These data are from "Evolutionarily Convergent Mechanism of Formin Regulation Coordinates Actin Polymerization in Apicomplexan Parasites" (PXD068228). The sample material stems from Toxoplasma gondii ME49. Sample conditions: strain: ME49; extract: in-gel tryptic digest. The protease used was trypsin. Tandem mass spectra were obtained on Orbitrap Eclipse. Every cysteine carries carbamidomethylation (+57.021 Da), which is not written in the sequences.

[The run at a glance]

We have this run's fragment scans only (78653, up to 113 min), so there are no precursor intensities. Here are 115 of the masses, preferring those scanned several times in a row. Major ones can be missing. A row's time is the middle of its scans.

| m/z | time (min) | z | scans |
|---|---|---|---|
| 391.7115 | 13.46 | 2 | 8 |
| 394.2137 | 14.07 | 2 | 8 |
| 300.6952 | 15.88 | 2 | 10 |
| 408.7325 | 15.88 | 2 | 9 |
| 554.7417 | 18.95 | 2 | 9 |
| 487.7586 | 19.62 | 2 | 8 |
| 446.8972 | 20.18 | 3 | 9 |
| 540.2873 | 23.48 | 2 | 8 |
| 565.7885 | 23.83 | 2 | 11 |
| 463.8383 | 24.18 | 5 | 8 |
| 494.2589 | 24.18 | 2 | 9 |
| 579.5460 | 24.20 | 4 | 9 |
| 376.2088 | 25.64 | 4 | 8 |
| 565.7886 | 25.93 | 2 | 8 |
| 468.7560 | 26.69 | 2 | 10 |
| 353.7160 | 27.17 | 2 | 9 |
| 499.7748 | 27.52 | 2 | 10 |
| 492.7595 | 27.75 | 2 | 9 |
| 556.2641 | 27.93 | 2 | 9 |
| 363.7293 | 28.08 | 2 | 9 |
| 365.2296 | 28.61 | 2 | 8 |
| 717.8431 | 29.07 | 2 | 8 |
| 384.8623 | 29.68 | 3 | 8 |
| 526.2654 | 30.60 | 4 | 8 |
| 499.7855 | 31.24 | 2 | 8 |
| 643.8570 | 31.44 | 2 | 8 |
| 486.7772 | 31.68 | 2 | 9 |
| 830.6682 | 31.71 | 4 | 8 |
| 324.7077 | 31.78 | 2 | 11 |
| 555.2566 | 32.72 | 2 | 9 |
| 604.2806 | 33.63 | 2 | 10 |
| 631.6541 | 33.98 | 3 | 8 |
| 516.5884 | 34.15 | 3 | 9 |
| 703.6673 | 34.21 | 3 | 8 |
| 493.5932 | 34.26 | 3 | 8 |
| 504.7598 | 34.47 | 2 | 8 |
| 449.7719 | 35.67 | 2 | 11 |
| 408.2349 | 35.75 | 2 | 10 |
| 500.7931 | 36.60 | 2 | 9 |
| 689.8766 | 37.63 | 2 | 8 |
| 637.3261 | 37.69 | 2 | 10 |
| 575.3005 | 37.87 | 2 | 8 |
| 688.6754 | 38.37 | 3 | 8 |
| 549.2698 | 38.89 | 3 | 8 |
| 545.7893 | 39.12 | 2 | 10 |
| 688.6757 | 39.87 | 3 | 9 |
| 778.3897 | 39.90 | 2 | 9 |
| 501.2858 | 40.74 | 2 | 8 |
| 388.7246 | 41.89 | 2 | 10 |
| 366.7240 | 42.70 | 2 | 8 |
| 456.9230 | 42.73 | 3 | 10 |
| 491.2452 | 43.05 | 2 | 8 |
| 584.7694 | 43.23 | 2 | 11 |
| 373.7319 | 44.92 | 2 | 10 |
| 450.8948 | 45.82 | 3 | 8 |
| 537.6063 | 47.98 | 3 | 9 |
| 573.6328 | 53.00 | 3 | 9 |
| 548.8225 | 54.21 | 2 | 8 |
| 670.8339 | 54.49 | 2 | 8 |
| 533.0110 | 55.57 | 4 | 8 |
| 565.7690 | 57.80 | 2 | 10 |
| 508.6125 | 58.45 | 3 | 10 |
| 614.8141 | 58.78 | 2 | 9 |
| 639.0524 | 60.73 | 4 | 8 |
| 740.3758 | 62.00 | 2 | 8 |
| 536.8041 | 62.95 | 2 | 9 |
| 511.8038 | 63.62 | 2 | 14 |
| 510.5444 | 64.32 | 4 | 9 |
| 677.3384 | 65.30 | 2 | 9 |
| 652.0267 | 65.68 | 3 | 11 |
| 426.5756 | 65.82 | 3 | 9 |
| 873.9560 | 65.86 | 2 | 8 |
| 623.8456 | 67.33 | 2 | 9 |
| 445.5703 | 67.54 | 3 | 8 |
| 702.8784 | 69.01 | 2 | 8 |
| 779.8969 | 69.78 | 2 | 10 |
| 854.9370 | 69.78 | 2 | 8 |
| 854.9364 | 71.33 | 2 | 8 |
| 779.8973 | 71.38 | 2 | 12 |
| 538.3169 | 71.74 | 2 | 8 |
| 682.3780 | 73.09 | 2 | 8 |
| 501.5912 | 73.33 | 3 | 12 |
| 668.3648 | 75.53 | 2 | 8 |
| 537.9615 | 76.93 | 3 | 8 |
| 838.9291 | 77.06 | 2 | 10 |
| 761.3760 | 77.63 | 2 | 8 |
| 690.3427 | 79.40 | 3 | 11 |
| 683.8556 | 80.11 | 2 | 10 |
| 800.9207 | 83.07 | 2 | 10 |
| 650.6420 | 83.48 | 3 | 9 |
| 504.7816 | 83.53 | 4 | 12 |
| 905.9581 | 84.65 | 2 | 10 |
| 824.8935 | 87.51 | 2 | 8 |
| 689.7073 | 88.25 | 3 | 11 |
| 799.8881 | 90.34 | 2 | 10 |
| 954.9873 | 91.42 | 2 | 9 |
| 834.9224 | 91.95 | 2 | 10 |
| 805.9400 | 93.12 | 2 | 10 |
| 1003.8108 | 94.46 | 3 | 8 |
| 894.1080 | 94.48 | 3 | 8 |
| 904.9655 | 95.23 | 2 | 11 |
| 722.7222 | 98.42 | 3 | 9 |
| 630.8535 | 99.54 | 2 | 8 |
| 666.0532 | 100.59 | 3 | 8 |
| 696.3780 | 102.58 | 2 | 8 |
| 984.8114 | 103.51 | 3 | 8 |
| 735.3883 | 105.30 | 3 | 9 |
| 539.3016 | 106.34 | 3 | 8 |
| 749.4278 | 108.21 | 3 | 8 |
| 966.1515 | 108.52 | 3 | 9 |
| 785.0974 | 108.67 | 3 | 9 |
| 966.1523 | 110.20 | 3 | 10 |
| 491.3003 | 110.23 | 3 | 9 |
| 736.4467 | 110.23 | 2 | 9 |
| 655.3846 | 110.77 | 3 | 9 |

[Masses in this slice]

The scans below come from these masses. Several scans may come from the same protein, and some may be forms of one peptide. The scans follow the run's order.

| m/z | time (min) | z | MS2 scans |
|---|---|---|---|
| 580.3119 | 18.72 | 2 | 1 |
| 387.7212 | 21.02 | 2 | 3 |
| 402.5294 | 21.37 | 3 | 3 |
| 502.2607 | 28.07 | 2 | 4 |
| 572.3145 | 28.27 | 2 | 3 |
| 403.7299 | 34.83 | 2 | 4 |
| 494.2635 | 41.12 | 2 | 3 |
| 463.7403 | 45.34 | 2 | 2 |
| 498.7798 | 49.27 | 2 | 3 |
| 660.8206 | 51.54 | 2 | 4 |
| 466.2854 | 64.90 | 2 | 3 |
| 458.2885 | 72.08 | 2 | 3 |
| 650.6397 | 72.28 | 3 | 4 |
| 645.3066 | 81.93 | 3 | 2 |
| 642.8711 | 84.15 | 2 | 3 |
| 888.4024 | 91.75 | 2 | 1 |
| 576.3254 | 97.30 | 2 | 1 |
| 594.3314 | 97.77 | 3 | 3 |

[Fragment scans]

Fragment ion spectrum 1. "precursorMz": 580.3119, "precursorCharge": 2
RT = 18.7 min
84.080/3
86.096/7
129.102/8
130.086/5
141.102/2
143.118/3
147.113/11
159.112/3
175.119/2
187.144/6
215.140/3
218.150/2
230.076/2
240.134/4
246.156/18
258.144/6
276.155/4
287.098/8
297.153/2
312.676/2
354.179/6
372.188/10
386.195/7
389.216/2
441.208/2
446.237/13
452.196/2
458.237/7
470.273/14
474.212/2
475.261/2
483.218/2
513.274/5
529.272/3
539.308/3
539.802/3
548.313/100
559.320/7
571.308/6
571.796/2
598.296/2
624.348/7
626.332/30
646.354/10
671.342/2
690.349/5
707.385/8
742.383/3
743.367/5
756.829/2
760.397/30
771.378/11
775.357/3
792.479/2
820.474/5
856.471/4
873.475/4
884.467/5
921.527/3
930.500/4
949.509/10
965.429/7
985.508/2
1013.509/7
Matched peaks: y1 147.113, y2 276.155, y5 2+ 297.153, y6 690.349, b4 470.273, b6 624.348, b6 2+ 312.676, b7 771.378, b7 2+ 386.195, b8 884.467, b9 1013.509, y1-H2O 129.102, y1-NH3 130.086, y2-H2O 258.144, y9-H2O 985.508, b7-CH4SO 707.385, b8-CH4SO 820.474, b9-CH4SO 949.509, a8 856.471, prec-CH4SO 2+ 548.313, prec-H2O 2+ 571.308, prec-NH3 2+ 571.796, Imm-K-NH3 84.080, Imm-L/I 86.096
Call: RALEPGM(+15.99)LEK (firm, 99%)

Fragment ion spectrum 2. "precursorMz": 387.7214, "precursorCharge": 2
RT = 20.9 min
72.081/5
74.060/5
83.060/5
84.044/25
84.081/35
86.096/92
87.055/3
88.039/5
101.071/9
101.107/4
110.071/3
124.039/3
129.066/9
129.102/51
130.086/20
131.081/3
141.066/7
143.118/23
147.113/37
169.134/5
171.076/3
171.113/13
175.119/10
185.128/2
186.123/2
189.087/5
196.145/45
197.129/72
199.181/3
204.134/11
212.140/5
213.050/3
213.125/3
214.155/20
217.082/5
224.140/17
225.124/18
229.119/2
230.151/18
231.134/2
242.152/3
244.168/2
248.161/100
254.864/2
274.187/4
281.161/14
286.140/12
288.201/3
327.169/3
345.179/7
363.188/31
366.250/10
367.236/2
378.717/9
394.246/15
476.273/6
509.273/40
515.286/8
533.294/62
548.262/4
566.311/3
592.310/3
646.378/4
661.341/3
Matched peaks: y1 147.113, y2 248.161, y3 363.188, y4 476.273, y5 533.294, y6 646.378, b2 242.152, y1-H2O 129.102, y1-NH3 130.086, y2-H2O 230.151, y2-NH3 231.134, y3-H2O 345.179, y5-H2O 515.286, b2-H2O 224.140, b2-NH3 225.124, b3-H2O 281.161, b4-H2O 394.246, b5-H2O 509.273, a1 101.071, a2 214.155, prec-H2O 2+ 378.717, LG-CO internal 143.118, LG internal 171.113, DT-CO internal 189.087, DT internal 217.082, LD internal 229.119, GLD internal 286.140, Imm-T 74.060, Imm-Q-NH3 84.044, Imm-K-NH3 84.081, Imm-L/I 86.096, Imm-D 88.039, Imm-K 101.107
Call: QLGLDTK (firm, 99%)

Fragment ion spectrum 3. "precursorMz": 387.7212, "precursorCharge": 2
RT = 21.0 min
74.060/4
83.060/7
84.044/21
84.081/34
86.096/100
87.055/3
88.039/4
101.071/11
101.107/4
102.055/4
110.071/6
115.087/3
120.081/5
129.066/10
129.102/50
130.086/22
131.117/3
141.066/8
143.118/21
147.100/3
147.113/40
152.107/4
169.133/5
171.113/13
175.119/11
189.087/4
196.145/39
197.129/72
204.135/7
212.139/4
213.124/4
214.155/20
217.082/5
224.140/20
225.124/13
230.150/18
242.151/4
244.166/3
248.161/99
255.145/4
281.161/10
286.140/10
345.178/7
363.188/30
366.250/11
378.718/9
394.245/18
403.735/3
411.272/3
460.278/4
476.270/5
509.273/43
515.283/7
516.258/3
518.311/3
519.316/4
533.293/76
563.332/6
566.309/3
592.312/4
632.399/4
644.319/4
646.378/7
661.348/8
The same precursor as scan 2 and at about the same time. The peaks in common include that scan's b2, y1, y2, y3, y4, y5 and y6.
Matched peaks: y1 147.113, y2 248.161, y3 363.188, y4 476.270, y5 533.293, y6 646.378, b2 242.151, y1-H2O 129.102, y1-NH3 130.086, y2-H2O 230.150, y3-H2O 345.178, y5-H2O 515.283, b2-H2O 224.140, b2-NH3 225.124, b3-H2O 281.161, b4-H2O 394.245, b5-H2O 509.273, a1 101.071, a2 214.155, prec-H2O 2+ 378.718, LG-CO internal 143.118, LG internal 171.113, DT-CO internal 189.087, DT internal 217.082, GLD internal 286.140, Imm-T 74.060, Imm-Q-NH3 84.044, Imm-K-NH3 84.081, Imm-L/I 86.096, Imm-D 88.039, Imm-K 101.107
Call: QLGLDTK (firm, 99%)

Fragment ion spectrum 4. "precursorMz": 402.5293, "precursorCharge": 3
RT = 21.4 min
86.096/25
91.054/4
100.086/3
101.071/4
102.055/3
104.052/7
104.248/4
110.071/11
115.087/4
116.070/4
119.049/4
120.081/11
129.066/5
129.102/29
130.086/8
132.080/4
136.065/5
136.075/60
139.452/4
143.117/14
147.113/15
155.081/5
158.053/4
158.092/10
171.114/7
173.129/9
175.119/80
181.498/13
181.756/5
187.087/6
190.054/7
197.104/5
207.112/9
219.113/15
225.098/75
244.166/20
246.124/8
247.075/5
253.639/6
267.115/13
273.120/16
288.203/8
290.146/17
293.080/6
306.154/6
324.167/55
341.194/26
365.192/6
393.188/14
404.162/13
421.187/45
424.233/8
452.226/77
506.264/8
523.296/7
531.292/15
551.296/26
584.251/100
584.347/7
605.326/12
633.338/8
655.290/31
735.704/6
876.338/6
Matched peaks: y1 175.119, y2 290.146, y3 421.187, y4 584.251, y5 655.290, b2 225.098, b3 324.167, b4 452.226, b5 551.296, y1-NH3 158.092, y2-NH3 273.120, y3-NH3 404.162, b3-H2O 306.154, a2 197.104, a4 424.233, a5 523.296, VA-CO internal 143.117, VA internal 171.114, MD internal 247.075, HVQ internal 365.192, Imm-Q 101.071, Imm-M 104.052, Imm-H 110.071, Imm-Y 136.075
Call: SHVQVAYMDR (firm, 99%)

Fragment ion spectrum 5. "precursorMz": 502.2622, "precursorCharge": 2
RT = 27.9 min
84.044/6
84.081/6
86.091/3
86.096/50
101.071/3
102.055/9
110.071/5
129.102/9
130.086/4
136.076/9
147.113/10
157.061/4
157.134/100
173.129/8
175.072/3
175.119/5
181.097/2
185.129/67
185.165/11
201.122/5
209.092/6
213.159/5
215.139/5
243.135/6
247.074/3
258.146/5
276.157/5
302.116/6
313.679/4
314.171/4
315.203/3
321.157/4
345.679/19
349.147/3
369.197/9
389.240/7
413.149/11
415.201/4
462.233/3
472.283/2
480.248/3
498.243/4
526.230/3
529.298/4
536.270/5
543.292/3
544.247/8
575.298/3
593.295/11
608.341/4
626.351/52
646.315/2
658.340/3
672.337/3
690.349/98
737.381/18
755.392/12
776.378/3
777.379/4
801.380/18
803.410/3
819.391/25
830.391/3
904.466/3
Relative to scan 1, the neutral mass is about 156.10 Da lighter. The peaks in common include that scan's y1, y2 and y6. Shifted by that mass: scan 1's b4 to 314.171 (b3 here).
Matched peaks: y1 147.113, y2 276.157, y3 389.240, y4 536.270, y5 593.295, y6 690.349, y6 2+ 345.679, y7 819.391, b2 185.129, b3 314.171, y1-H2O 129.102, y1-NH3 130.086, y2-H2O 258.146, y5-CH4SO 529.298, y6-CH4SO 626.351, y6-H2O 672.337, y6-CH4SO 2+ 313.679, y7-CH4SO 755.392, y7-H2O 801.380, a2 157.134, LE-CO internal 215.139, LE internal 243.135, PGM(+15.99) internal 302.116, PGM(+15.99)L internal 415.201, PGM(+15.99)LE internal 544.247, Imm-E-H2O 84.044, Imm-K-NH3 84.081, Imm-L/I 86.096, Imm-E 102.055
Call: ALEPGM(+15.99)LEK (firm, 99%)

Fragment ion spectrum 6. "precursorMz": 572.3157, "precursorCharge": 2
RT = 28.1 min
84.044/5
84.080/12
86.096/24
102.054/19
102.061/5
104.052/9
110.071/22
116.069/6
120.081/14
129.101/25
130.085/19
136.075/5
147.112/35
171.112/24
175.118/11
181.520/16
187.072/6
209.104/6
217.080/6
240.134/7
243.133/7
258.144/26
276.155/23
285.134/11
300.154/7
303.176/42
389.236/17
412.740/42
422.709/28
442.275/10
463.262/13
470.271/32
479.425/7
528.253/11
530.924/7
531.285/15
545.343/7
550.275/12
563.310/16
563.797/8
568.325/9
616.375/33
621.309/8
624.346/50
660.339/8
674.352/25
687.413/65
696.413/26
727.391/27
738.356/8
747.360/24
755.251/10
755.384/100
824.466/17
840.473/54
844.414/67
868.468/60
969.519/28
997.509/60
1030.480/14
Compared with scan 1, the neutral mass is about 15.99 Da lighter. Shared peaks include scan 1's b4, b6, y1 and y2. Moved by the same mass: scan 1's b7 to 755.384, b8 to 868.468, b9 to 997.509, y6 to 674.352.
Matched peaks: y1 147.112, y2 276.155, y3 389.236, y6 674.352, b4 470.271, b6 624.346, b7 755.384, b8 868.468, b9 997.509, y1-H2O 129.101, y1-NH3 130.085, y2-H2O 258.144, b7-NH3 738.356, a4 442.275, a7 727.391, a8 840.473, a9 969.519, prec-H2O 2+ 563.310, prec-NH3 2+ 563.797, LE internal 243.133, Imm-E-H2O 84.044, Imm-K-NH3 84.080, Imm-L/I 86.096, Imm-E 102.054, Imm-M 104.052
Call: RALEPGMLEK (firm, 99%)

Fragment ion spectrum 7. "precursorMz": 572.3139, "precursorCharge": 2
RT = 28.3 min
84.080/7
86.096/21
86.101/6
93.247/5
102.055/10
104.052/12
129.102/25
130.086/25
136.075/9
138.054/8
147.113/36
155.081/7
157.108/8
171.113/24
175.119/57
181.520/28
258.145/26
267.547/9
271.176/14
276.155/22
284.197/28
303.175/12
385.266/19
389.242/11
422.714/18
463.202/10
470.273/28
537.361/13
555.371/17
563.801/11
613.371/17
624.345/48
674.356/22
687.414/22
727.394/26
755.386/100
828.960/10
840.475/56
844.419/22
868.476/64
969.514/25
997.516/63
The same precursor as scan 6 and at about the same time. Shared peaks include scan 6's b6, b7, b8, b9, y1, y2, y3 and y6.
Matched peaks: y1 147.113, y2 276.155, y3 389.242, y6 674.356, b4 470.273, b6 624.345, b7 755.386, b8 868.476, b9 997.516, y1-H2O 129.102, y1-NH3 130.086, y2-H2O 258.145, y9-H2O 969.514, a7 727.394, a8 840.475, prec-NH3 2+ 563.801, PG internal 155.081, Imm-K-NH3 84.080, Imm-L/I 86.096, Imm-E 102.055, Imm-M 104.052
Call: RALEPGMLEK (firm, 99%)

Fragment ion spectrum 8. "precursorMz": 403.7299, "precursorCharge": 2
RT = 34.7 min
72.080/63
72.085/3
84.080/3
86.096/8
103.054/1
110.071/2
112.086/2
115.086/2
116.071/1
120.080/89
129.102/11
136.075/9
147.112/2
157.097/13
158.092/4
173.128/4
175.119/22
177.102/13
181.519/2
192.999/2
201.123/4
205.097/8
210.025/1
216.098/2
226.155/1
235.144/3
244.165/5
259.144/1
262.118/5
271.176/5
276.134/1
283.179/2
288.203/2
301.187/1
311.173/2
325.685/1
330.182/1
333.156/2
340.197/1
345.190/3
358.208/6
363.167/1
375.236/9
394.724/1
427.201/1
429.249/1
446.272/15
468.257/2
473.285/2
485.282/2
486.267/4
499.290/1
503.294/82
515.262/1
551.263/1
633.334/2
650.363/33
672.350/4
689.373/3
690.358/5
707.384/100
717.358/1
Matched peaks: y1 175.119, y2 288.203, y3 375.236, y4 446.272, y5 503.294, y6 650.363, y6 2+ 325.685, y7 707.384, b2 157.097, y1-NH3 158.092, y2-NH3 271.176, y3-NH3 358.208, y4-NH3 429.249, y5-H2O 485.282, y5-NH3 486.267, y6-NH3 633.334, y7-H2O 689.373, y7-NH3 690.358, y7-H2O 2+ 345.190, a2 129.102, prec-H2O 2+ 394.724, SI-CO internal 173.128, GF-CO internal 177.102, SI internal 201.123, GF internal 205.097, GAS internal 216.098, GFG internal 262.118, FGA internal 276.134, GFGA internal 333.156, FGAS internal 363.167, Imm-V 72.080, Imm-L/I 86.096, Imm-R-NH3 112.086, Imm-F 120.080
Call: VGFGASIR (firm, 99%)

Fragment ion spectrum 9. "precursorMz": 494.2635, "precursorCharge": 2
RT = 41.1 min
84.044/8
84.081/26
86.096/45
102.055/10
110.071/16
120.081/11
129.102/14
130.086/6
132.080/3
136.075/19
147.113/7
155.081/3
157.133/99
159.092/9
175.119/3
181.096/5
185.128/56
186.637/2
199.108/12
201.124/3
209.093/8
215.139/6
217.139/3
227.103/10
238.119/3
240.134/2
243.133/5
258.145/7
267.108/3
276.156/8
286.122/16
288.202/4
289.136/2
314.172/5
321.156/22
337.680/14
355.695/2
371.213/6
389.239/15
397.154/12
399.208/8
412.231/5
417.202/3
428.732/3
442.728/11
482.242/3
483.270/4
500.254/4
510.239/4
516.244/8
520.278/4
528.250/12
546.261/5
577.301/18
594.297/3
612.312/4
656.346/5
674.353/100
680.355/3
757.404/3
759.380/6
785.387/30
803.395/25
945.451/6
Relative to scan 5, this peptide measures about 16.00 Da lighter. The peaks in common include that scan's b2, b3, y1, y2 and y3. Shifted by that mass, divided by the ion's charge: scan 5's y4 to 520.278, y5 to 577.301, y6 to 674.353, y6 2+ to 337.680, y7 to 803.395.
Matched peaks: y1 147.113, y2 276.156, y3 389.239, y4 520.278, y5 577.301, y6 674.353, y6 2+ 337.680, y7 803.395, b2 185.128, b3 314.172, y1-H2O 129.102, y1-NH3 130.086, y2-H2O 258.145, y6-H2O 656.346, y7-H2O 785.387, a2 157.133, PG internal 155.081, EP-CO internal 199.108, EP-H2O internal 209.093, LE-CO internal 215.139, EP internal 227.103, LE internal 243.133, PGM internal 286.122, PGML internal 399.208, PGMLE internal 528.250, Imm-E-H2O 84.044, Imm-K-NH3 84.081, Imm-L/I 86.096, Imm-E 102.055
Call: ALEPGMLEK (firm, 99%)
Probable co-eluting peptide: KSTVTTHEM(+15.99)YTPEWFEAHQK, 5+, precursor 494.03. Ions: y3 412.231, y4 483.270, y5 612.312, y6 759.380, y7 945.451

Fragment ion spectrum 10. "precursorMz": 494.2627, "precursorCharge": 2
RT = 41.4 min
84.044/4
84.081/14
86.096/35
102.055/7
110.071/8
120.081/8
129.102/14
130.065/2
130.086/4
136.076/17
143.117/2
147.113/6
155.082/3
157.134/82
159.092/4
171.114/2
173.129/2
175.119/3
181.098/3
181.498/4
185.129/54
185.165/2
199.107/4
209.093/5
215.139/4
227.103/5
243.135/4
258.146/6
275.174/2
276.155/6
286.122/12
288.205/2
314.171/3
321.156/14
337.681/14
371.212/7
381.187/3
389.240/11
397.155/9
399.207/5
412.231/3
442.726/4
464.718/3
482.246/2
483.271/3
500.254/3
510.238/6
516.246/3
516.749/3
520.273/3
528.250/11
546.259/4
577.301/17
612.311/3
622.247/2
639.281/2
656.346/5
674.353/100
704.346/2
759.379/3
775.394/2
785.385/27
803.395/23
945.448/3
The same precursor as scan 9 and at about the same time. Recurring here: scan 9's b3, y1, y2, y3, y5, y6, y6 2+ and y7.
Matched peaks: y1 147.113, y2 276.155, y3 389.240, y5 577.301, y6 674.353, y6 2+ 337.681, y7 803.395, b2 185.129, b3 314.171, y1-H2O 129.102, y1-NH3 130.086, y2-H2O 258.146, y6-H2O 656.346, y7-H2O 785.385, a2 157.134, PG internal 155.082, EP-CO internal 199.107, EP-H2O internal 209.093, LE-CO internal 215.139, EP internal 227.103, LE internal 243.135, PGM internal 286.122, PGML internal 399.207, PGMLE internal 528.250, Imm-E-H2O 84.044, Imm-K-NH3 84.081, Imm-L/I 86.096, Imm-E 102.055
Call: ALEPGMLEK (firm, 99%)
Probable co-eluting peptide: KSTVTTHEM(+15.99)YTPEWFEAHQK, 5+, precursor 494.03. Ions: y3 412.231, y4 483.271, y5 612.311, y6 759.379

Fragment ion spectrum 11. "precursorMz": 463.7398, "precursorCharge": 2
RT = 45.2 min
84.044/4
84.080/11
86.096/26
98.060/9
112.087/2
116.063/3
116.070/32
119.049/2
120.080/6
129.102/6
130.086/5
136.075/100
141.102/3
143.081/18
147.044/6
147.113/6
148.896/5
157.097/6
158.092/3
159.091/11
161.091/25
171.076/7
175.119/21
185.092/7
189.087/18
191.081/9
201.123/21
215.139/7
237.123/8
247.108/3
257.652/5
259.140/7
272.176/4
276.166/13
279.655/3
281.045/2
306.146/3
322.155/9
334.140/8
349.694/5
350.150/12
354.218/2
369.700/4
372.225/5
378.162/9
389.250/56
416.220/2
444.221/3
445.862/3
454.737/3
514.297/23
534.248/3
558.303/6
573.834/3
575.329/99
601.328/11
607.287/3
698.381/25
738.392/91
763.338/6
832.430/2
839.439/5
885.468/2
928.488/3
Matched peaks: y1 175.119, y2 276.166, y3 389.250, y4 575.329, y5 738.392, y5 2+ 369.700, y6 839.439, b2 189.087, y1-NH3 158.092, y2-NH3 259.140, y3-NH3 372.225, y4-NH3 558.303, y4-NH3 2+ 279.655, b2-H2O 171.076, b3-H2O 334.140, a2 161.091, prec-H2O 2+ 454.737, LT internal 215.139, YW-CO internal 322.155, YW internal 350.150, Imm-L/I 86.096, Imm-R-NH3 112.087, Imm-Y 136.075, Imm-W 159.091
Call: STYWLTR (firm, 99%)

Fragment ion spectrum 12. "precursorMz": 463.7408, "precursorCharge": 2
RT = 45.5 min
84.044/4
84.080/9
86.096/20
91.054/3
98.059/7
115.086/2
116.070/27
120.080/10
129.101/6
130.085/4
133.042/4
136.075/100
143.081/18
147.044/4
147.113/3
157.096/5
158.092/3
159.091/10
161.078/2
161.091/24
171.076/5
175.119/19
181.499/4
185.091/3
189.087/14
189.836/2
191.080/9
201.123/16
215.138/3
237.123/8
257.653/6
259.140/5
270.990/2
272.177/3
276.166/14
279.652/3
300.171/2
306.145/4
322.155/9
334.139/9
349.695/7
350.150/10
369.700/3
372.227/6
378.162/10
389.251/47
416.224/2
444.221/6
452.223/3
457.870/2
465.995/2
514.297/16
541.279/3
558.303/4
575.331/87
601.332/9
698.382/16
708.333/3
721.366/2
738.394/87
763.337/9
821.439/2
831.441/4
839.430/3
Same precursor as scan 11 and at about the same time. Shared peaks include scan 11's b2, y1, y2, y3, y4, y5 and y5 2+.
Matched peaks: y1 175.119, y2 276.166, y3 389.251, y4 575.331, y5 738.394, y5 2+ 369.700, b2 189.087, y1-NH3 158.092, y2-NH3 259.140, y3-NH3 372.227, y4-NH3 558.303, y4-NH3 2+ 279.652, y5-NH3 721.366, b2-H2O 171.076, b3-H2O 334.139, a2 161.091, LT internal 215.138, WL-CO internal 272.177, WL internal 300.171, YW-CO internal 322.155, YW internal 350.150, Imm-L/I 86.096, Imm-Y 136.075, Imm-W 159.091
Call: STYWLTR (firm, 99%)

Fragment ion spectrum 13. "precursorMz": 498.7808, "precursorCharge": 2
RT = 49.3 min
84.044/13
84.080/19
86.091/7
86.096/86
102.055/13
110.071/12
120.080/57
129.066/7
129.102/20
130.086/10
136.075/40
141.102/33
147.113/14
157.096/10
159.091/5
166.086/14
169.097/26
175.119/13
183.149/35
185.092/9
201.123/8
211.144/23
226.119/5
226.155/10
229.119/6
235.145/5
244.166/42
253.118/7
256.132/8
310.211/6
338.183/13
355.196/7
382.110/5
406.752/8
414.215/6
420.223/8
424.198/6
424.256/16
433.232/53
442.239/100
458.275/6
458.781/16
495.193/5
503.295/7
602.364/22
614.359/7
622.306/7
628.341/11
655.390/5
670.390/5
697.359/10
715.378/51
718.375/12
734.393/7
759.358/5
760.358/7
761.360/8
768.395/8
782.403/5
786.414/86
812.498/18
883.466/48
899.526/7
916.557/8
Matched peaks: y1 147.113, y2 244.166, y5 628.341, y6 715.378, y7 786.414, y8 883.466, y8 2+ 442.239, b2 211.144, y1-H2O 129.102, y1-NH3 130.086, y2-H2O 226.155, y4-H2O 424.256, y8-H2O 2+ 433.232, a2 183.149, PA-CO internal 141.102, PA internal 169.097, PAS internal 256.132, Imm-K-NH3 84.080, Imm-L/I 86.096, Imm-W 159.091
Call: LPASWPTPK (firm, 99%)

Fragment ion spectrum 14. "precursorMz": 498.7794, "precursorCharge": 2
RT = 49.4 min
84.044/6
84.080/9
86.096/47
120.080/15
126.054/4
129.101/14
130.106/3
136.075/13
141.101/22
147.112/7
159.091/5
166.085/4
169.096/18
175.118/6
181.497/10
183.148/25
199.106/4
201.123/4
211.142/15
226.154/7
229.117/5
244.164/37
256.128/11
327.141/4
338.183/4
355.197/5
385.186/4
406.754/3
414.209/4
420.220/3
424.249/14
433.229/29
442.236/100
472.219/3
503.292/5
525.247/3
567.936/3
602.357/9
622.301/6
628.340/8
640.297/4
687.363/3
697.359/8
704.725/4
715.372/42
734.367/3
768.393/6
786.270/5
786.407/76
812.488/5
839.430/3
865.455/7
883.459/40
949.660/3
The same precursor as scan 13 and at about the same time. Shared peaks include that scan's b2, y1, y2, y5, y6, y7, y8 and y8 2+.
Matched peaks: y1 147.112, y2 244.164, y5 628.340, y6 715.372, y7 786.407, y8 883.459, y8 2+ 442.236, b2 211.142, y1-H2O 129.101, y2-H2O 226.154, y4-H2O 424.249, y6-H2O 697.359, y7-H2O 768.393, y8-H2O 865.455, y8-H2O 2+ 433.229, a2 183.148, PA-CO internal 141.101, PA internal 169.096, PT internal 199.106, PAS internal 256.128, WPT internal 385.186, Imm-K-NH3 84.080, Imm-L/I 86.096, Imm-W 159.091, y1-H2O isotope 130.106
Call: LPASWPTPK (firm, 99%)

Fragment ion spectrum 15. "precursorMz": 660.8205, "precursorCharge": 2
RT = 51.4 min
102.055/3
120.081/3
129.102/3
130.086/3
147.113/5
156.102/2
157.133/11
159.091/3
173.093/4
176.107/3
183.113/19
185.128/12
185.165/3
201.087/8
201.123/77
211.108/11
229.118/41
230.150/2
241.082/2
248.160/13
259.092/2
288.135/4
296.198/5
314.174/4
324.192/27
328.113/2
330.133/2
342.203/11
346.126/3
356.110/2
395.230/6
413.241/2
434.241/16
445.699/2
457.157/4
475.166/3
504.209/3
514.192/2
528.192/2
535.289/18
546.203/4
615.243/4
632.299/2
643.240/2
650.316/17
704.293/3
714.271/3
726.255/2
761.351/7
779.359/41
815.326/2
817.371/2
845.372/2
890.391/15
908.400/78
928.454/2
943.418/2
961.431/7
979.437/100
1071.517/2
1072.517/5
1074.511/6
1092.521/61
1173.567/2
Matched peaks: y1 147.113, y2 248.160, y3 434.241, y4 535.289, y5 650.316, y6 779.359, y7 908.400, y8 979.437, y9 1092.521, b2 229.118, b3 342.203, b4 413.241, y1-H2O 129.102, y1-NH3 130.086, y2-H2O 230.150, y5-H2O 632.299, y6-H2O 761.351, y7-H2O 890.391, y7-H2O 2+ 445.699, y8-H2O 961.431, y9-H2O 1074.511, b2-H2O 211.108, b3-H2O 324.192, b4-H2O 395.230, a1 102.055, a2 201.123, LA-CO internal 157.133, AE-CO internal 173.093, LA internal 185.128, AE internal 201.087, EE-H2O internal 241.082, EE internal 259.092, TW internal 288.135, LAE internal 314.174, EDT-H2O internal 328.113, AEE internal 330.133, EDT internal 346.126, EEDT internal 475.166, DTWT internal 504.209, Imm-W 159.091
Call: EVLAEEDTWTK (firm, 99%)

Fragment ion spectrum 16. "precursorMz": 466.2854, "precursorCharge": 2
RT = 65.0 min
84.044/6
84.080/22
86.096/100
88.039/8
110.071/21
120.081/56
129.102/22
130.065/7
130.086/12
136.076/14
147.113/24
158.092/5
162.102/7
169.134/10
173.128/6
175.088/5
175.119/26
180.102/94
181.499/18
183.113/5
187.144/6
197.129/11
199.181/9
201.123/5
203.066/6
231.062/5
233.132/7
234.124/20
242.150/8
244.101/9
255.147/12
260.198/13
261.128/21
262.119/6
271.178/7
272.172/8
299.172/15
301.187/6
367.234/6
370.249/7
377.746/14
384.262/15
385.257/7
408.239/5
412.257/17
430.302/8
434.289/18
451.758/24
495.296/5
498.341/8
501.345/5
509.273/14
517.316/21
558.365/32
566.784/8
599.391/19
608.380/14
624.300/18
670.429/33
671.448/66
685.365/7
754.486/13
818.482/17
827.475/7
Matched peaks: y1 147.113, y2 260.198, y4 430.302, y5 501.345, y6 558.365, y7 671.448, y8 818.482, b2 261.128, y1-H2O 129.102, y1-NH3 130.086, y8-CH4SO 754.486, b2-CH4SO 197.129, b4-CH4SO 367.234, b6-CH4SO 495.296, b7-CH4SO 608.380, a2 233.132, prec-CH4SO 2+ 434.289, LGA internal 242.150, LGAG internal 299.172, Imm-K-NH3 84.080, Imm-L/I 86.096
Call: LM(+15.99)LGAGLIK (firm, 99%)

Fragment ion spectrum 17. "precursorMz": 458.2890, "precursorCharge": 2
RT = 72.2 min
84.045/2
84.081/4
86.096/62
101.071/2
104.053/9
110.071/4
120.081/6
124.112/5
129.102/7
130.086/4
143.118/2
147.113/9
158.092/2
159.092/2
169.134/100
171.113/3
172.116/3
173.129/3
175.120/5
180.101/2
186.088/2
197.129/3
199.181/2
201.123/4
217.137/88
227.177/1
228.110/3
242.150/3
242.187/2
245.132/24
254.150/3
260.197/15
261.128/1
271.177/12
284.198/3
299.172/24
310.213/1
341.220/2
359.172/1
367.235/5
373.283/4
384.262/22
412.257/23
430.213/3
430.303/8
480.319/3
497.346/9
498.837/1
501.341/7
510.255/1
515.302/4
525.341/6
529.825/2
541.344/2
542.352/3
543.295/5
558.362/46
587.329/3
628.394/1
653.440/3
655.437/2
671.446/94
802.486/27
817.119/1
Against scan 16, the neutral mass is about 15.99 Da lighter. The peaks in common include scan 16's y1, y2, y4, y5, y6 and y7. Moved by the same mass: scan 16's b2 to 245.132, y8 to 802.486.
Matched peaks: y1 147.113, y2 260.197, y3 373.283, y4 430.303, y5 501.341, y6 558.362, y7 671.446, y8 802.486, b2 245.132, b6 543.295, y1-H2O 129.102, y1-NH3 130.086, y2-H2O 242.187, a2 217.137, a6 515.302, LG-CO internal 143.118, LG internal 171.113, GAG internal 186.088, LI-CO internal 199.181, LI internal 227.177, LGA internal 242.150, GLI internal 284.198, LGAG internal 299.172, Imm-K-NH3 84.081, Imm-L/I 86.096, Imm-M 104.053
Call: LMLGAGLIK (firm, 99%)

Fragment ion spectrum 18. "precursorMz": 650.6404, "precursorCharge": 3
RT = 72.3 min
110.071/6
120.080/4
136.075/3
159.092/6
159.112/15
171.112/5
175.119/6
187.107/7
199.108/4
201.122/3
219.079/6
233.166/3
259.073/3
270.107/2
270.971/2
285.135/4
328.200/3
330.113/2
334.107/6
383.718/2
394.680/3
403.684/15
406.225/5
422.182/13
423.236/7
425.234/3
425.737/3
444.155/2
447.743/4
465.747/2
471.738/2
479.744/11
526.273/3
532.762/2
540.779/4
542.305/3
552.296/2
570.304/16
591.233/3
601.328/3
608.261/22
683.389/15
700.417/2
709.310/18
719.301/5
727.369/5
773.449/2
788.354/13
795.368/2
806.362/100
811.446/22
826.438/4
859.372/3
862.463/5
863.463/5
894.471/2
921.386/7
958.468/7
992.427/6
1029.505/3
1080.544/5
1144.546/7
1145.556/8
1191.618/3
Matched peaks: y1 175.119, y3 422.182, y4 608.261, y5 709.310, y6 806.362, y6 2+ 403.684, y7 921.386, y8 992.427, b2 187.107, b4 423.236, b5 570.304, b6 683.389, b7 811.446, b7 2+ 406.225, b8 2+ 479.744, b10 1144.546, y4-NH3 591.233, y6-H2O 788.354, y6-H2O 2+ 394.680, b5-H2O 552.296, b10-CH4SO 1080.544, a2 159.112, a5 542.305, PT-CO internal 171.112, PT internal 199.108, M(+15.99)A internal 219.079, HF internal 285.135, M(+15.99)AD internal 334.107, HFLQ internal 526.273, Imm-H 110.071, Imm-F 120.080, Imm-W 159.092, b10 isotope 1145.556
Call: SVVHFLQM(+15.99)ADPTWSCR (firm, 99%)

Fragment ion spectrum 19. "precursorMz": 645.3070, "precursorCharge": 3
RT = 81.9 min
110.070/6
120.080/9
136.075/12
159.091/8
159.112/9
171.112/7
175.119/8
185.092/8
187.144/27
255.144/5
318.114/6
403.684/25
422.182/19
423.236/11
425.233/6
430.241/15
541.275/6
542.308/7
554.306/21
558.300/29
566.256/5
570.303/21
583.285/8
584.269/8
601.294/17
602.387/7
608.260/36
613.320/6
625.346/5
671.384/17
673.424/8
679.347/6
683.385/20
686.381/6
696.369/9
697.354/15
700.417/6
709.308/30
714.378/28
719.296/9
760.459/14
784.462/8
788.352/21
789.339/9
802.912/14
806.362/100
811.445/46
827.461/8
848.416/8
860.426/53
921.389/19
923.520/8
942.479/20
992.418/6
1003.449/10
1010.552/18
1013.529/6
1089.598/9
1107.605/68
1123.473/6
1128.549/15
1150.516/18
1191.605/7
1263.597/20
Compared with scan 18, this peptide measures about 16.00 Da lighter. Recurring here: scan 18's y1, y3, y4, y5, y6, y6 2+, y7 and y8. Moved by the same mass: scan 18's b10 to 1128.549.
Matched peaks: y1 175.119, y3 422.182, y4 608.260, y5 709.308, y6 806.362, y6 2+ 403.684, y7 921.389, y8 992.418, y9 1123.473, b4 423.236, b5 570.303, b6 683.385, b7 811.445, b8 942.479, b9 1013.529, b10 1128.549, y6-H2O 788.352, y6-NH3 789.339, a2 159.112, a5 542.308, MAD internal 318.114, Imm-H 110.070, Imm-F 120.080, Imm-W 159.091
Call: SVVHFLQMADPTWSCR (firm, 99%)

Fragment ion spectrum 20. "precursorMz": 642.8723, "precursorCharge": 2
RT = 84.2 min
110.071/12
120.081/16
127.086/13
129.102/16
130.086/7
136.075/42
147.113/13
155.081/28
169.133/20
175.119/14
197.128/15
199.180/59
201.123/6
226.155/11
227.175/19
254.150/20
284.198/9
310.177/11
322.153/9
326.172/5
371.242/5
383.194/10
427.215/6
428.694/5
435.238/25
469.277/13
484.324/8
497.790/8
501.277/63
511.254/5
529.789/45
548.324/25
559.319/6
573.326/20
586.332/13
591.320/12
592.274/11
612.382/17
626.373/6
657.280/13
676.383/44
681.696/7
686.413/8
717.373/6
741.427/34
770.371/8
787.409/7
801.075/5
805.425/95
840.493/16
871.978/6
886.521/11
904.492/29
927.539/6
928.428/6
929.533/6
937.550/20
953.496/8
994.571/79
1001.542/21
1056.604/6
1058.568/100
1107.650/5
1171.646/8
Matched peaks: y1 175.119, y2 322.153, y3 435.238, y4 548.324, y5 676.383, y6 805.425, y7 904.492, y8 1001.542, y8 2+ 501.277, y9 1058.568, y9 2+ 529.789, y10 1171.646, y10 2+ 586.332, b2 227.175, b3 284.198, y3-CH4SO 371.242, y4-CH4SO 484.324, y5-CH4SO 612.382, y6-CH4SO 741.427, y6-H2O 787.409, y7-CH4SO 840.493, y8-CH4SO 937.550, y8-CH4SO 2+ 469.277, y9-CH4SO 994.571, y9-CH4SO 2+ 497.790, y10-CH4SO 1107.650, a2 199.180, GP-CO internal 127.086, GP internal 155.081, PV-CO internal 169.133, PV internal 197.128, GPV internal 254.150, PVE internal 326.172, GPVE internal 383.194
Call: LLGPVEQILM(+15.99)R (firm, 99%)

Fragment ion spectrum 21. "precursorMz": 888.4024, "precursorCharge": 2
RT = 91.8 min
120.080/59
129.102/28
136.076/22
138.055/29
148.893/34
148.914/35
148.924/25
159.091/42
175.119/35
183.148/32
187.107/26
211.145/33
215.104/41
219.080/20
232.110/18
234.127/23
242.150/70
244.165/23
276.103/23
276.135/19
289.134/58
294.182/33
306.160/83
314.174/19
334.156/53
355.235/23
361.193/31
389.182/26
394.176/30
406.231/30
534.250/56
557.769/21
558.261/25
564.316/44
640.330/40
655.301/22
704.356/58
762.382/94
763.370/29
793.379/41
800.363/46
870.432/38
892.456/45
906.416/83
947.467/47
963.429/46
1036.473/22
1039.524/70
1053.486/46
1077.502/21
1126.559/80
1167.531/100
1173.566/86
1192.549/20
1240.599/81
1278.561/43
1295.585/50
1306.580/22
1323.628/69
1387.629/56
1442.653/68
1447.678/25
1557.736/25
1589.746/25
Matched peaks: y5 534.250, y7 704.356, y9 906.416, y10 1053.486, y11 1167.531, y12 1295.585, y13 1442.653, b2 334.156, y1-H2O 129.102, y12-NH3 1278.561, a2 306.160, Imm-F 120.080, Imm-W 159.091
Call: WFFQNFSDGLSNGEK (firm, 99%)
Probable co-eluting peptide: GAIICVGSGASEIASDPLYCAYSATK, 3+, precursor 887.76. Ions: b3 242.150, b4 355.235, y4 406.231, y6 640.330, y7 800.363, y8 963.429, y10 1173.566

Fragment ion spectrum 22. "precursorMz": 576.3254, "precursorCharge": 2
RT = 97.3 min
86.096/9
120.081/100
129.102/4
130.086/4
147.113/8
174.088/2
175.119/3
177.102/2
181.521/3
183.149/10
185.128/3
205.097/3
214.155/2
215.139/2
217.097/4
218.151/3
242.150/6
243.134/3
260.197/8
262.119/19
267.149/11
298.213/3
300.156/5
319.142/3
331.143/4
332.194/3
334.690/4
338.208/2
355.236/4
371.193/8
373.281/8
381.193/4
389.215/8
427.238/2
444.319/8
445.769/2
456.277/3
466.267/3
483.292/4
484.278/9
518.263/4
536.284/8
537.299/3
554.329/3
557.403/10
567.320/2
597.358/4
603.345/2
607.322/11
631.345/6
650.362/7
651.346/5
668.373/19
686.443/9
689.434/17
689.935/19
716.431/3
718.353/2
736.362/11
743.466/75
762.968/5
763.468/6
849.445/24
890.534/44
Matched peaks: y1 147.113, y2 260.197, y3 373.281, y4 444.319, y5 557.403, y6 686.443, y7 743.466, y8 890.534, y8 2+ 445.769, b3 262.119, y1-H2O 129.102, y1-NH3 130.086, prec-H2O 2+ 567.320, GF-CO internal 177.102, LA internal 185.128, GF internal 205.097, EL-CO internal 215.139, EL internal 243.134, LAL internal 298.213, GEL internal 300.156, GELA internal 371.193, Imm-L/I 86.096, Imm-F 120.081
Call: GGFFGELALLK (firm, 99%)

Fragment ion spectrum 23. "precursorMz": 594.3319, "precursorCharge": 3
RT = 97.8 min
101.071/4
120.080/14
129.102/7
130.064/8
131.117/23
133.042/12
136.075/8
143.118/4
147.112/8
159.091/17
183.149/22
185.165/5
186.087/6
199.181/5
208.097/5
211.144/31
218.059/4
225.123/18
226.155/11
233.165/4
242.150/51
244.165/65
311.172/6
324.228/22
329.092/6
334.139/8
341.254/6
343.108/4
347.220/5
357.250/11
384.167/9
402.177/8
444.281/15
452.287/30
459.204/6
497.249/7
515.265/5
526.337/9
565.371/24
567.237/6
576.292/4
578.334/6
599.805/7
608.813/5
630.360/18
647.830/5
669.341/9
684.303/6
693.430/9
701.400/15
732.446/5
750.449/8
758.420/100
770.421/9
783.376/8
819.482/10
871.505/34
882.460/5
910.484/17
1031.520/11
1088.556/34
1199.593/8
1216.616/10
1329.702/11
Matched peaks: y1 147.112, y2 244.165, y3 357.250, y4 444.281, y5 630.360, y6 701.400, y7 758.420, y8 871.505, y10 1088.556, y11 1216.616, y11 2+ 608.813, y12 1329.702, y14 2+ 770.421, b2 242.150, b4 452.287, b5 565.371, b6 693.430, b7 750.449, b8 910.484, y1-H2O 129.102, y2-H2O 226.155, y11-NH3 1199.593, y11-H2O 2+ 599.805, b2-NH3 225.123, b7-H2O 732.446, PL-CO internal 183.149, QG internal 186.087, PL internal 211.144, GC internal 218.059, PLL internal 324.228, GAWS internal 402.177, LQGC internal 459.204, PLLQGC internal 669.341, Imm-Q 101.071, Imm-C(cam) 133.042, Imm-W 159.091
Call: LQPLLQGCLGAWSLPK (firm, 99%)

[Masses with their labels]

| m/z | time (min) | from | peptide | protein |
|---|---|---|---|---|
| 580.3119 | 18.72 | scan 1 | RALEPGM(+15.99)LEK | Putative rhoptry protein (A0A7J6JWR2) |
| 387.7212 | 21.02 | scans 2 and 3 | QLGLDTK | cAMP-dependent protein kinase regulatory subunit (A0A125YLM6) |
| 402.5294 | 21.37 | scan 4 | SHVQVAYMDR | cAMP-dependent protein kinase regulatory subunit (A0A125YLM6) |
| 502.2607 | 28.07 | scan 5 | ALEPGM(+15.99)LEK | Putative rhoptry protein (A0A7J6JWR2) |
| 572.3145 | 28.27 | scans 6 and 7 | RALEPGMLEK | Putative rhoptry protein (A0A7J6JWR2) |
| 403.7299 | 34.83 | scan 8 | VGFGASIR | Putative rhoptry protein (A0A7J6JWR2) |
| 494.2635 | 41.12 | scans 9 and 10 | ALEPGMLEK | Putative rhoptry protein (A0A7J6JWR2) |
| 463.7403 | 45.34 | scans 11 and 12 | STYWLTR | Putative rhoptry protein (A0A7J6JWR2) |
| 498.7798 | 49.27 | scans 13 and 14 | LPASWPTPK | Putative rhoptry protein (A0A7J6JWR2) |
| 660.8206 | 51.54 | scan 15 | EVLAEEDTWTK | Putative rhoptry protein (A0A7J6JWR2) |
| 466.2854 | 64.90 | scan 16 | LM(+15.99)LGAGLIK | Putative rhoptry protein (A0A7J6JWR2) |
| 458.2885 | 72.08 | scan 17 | LMLGAGLIK | Putative rhoptry protein (A0A7J6JWR2) |
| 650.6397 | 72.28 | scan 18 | SVVHFLQM(+15.99)ADPTWSCR | Putative rhoptry protein (A0A7J6JWR2) |
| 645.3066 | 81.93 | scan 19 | SVVHFLQMADPTWSCR | Putative rhoptry protein (A0A7J6JWR2) |
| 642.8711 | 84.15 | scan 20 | LLGPVEQILM(+15.99)R | cAMP-dependent protein kinase regulatory subunit (A0A125YLM6) |
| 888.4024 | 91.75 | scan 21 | WFFQNFSDGLSNGEK | Putative rhoptry protein (A0A7J6JWR2) |
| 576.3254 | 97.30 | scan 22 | GGFFGELALLK | cAMP-dependent protein kinase regulatory subunit (A0A125YLM6) |
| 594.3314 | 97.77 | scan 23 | LQPLLQGCLGAWSLPK | Putative rhoptry protein (A0A7J6JWR2) |

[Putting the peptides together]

- Scans 1, 5, 6, 7, 8, 9, 10, 11, 12, 13, 14, 15, 16, 17, 18, 19, 21 and 23: 10 peptides of Putative rhoptry protein (TGRH88_054070, A0A7J6JWR2). These scans cover residues 16-23, 26-40, 46-61, 65-74, 77-83, 126-136, 224-232, 245-253 and 369-384 of its 1010 residues.
- Scans 2, 3, 4, 20 and 22: 4 peptides of cAMP-dependent protein kinase regulatory subunit (TGME49_242070, A0A125YLM6). These scans cover residues 317-327, 339-348, 354-364 and 375-381 of its 385 residues.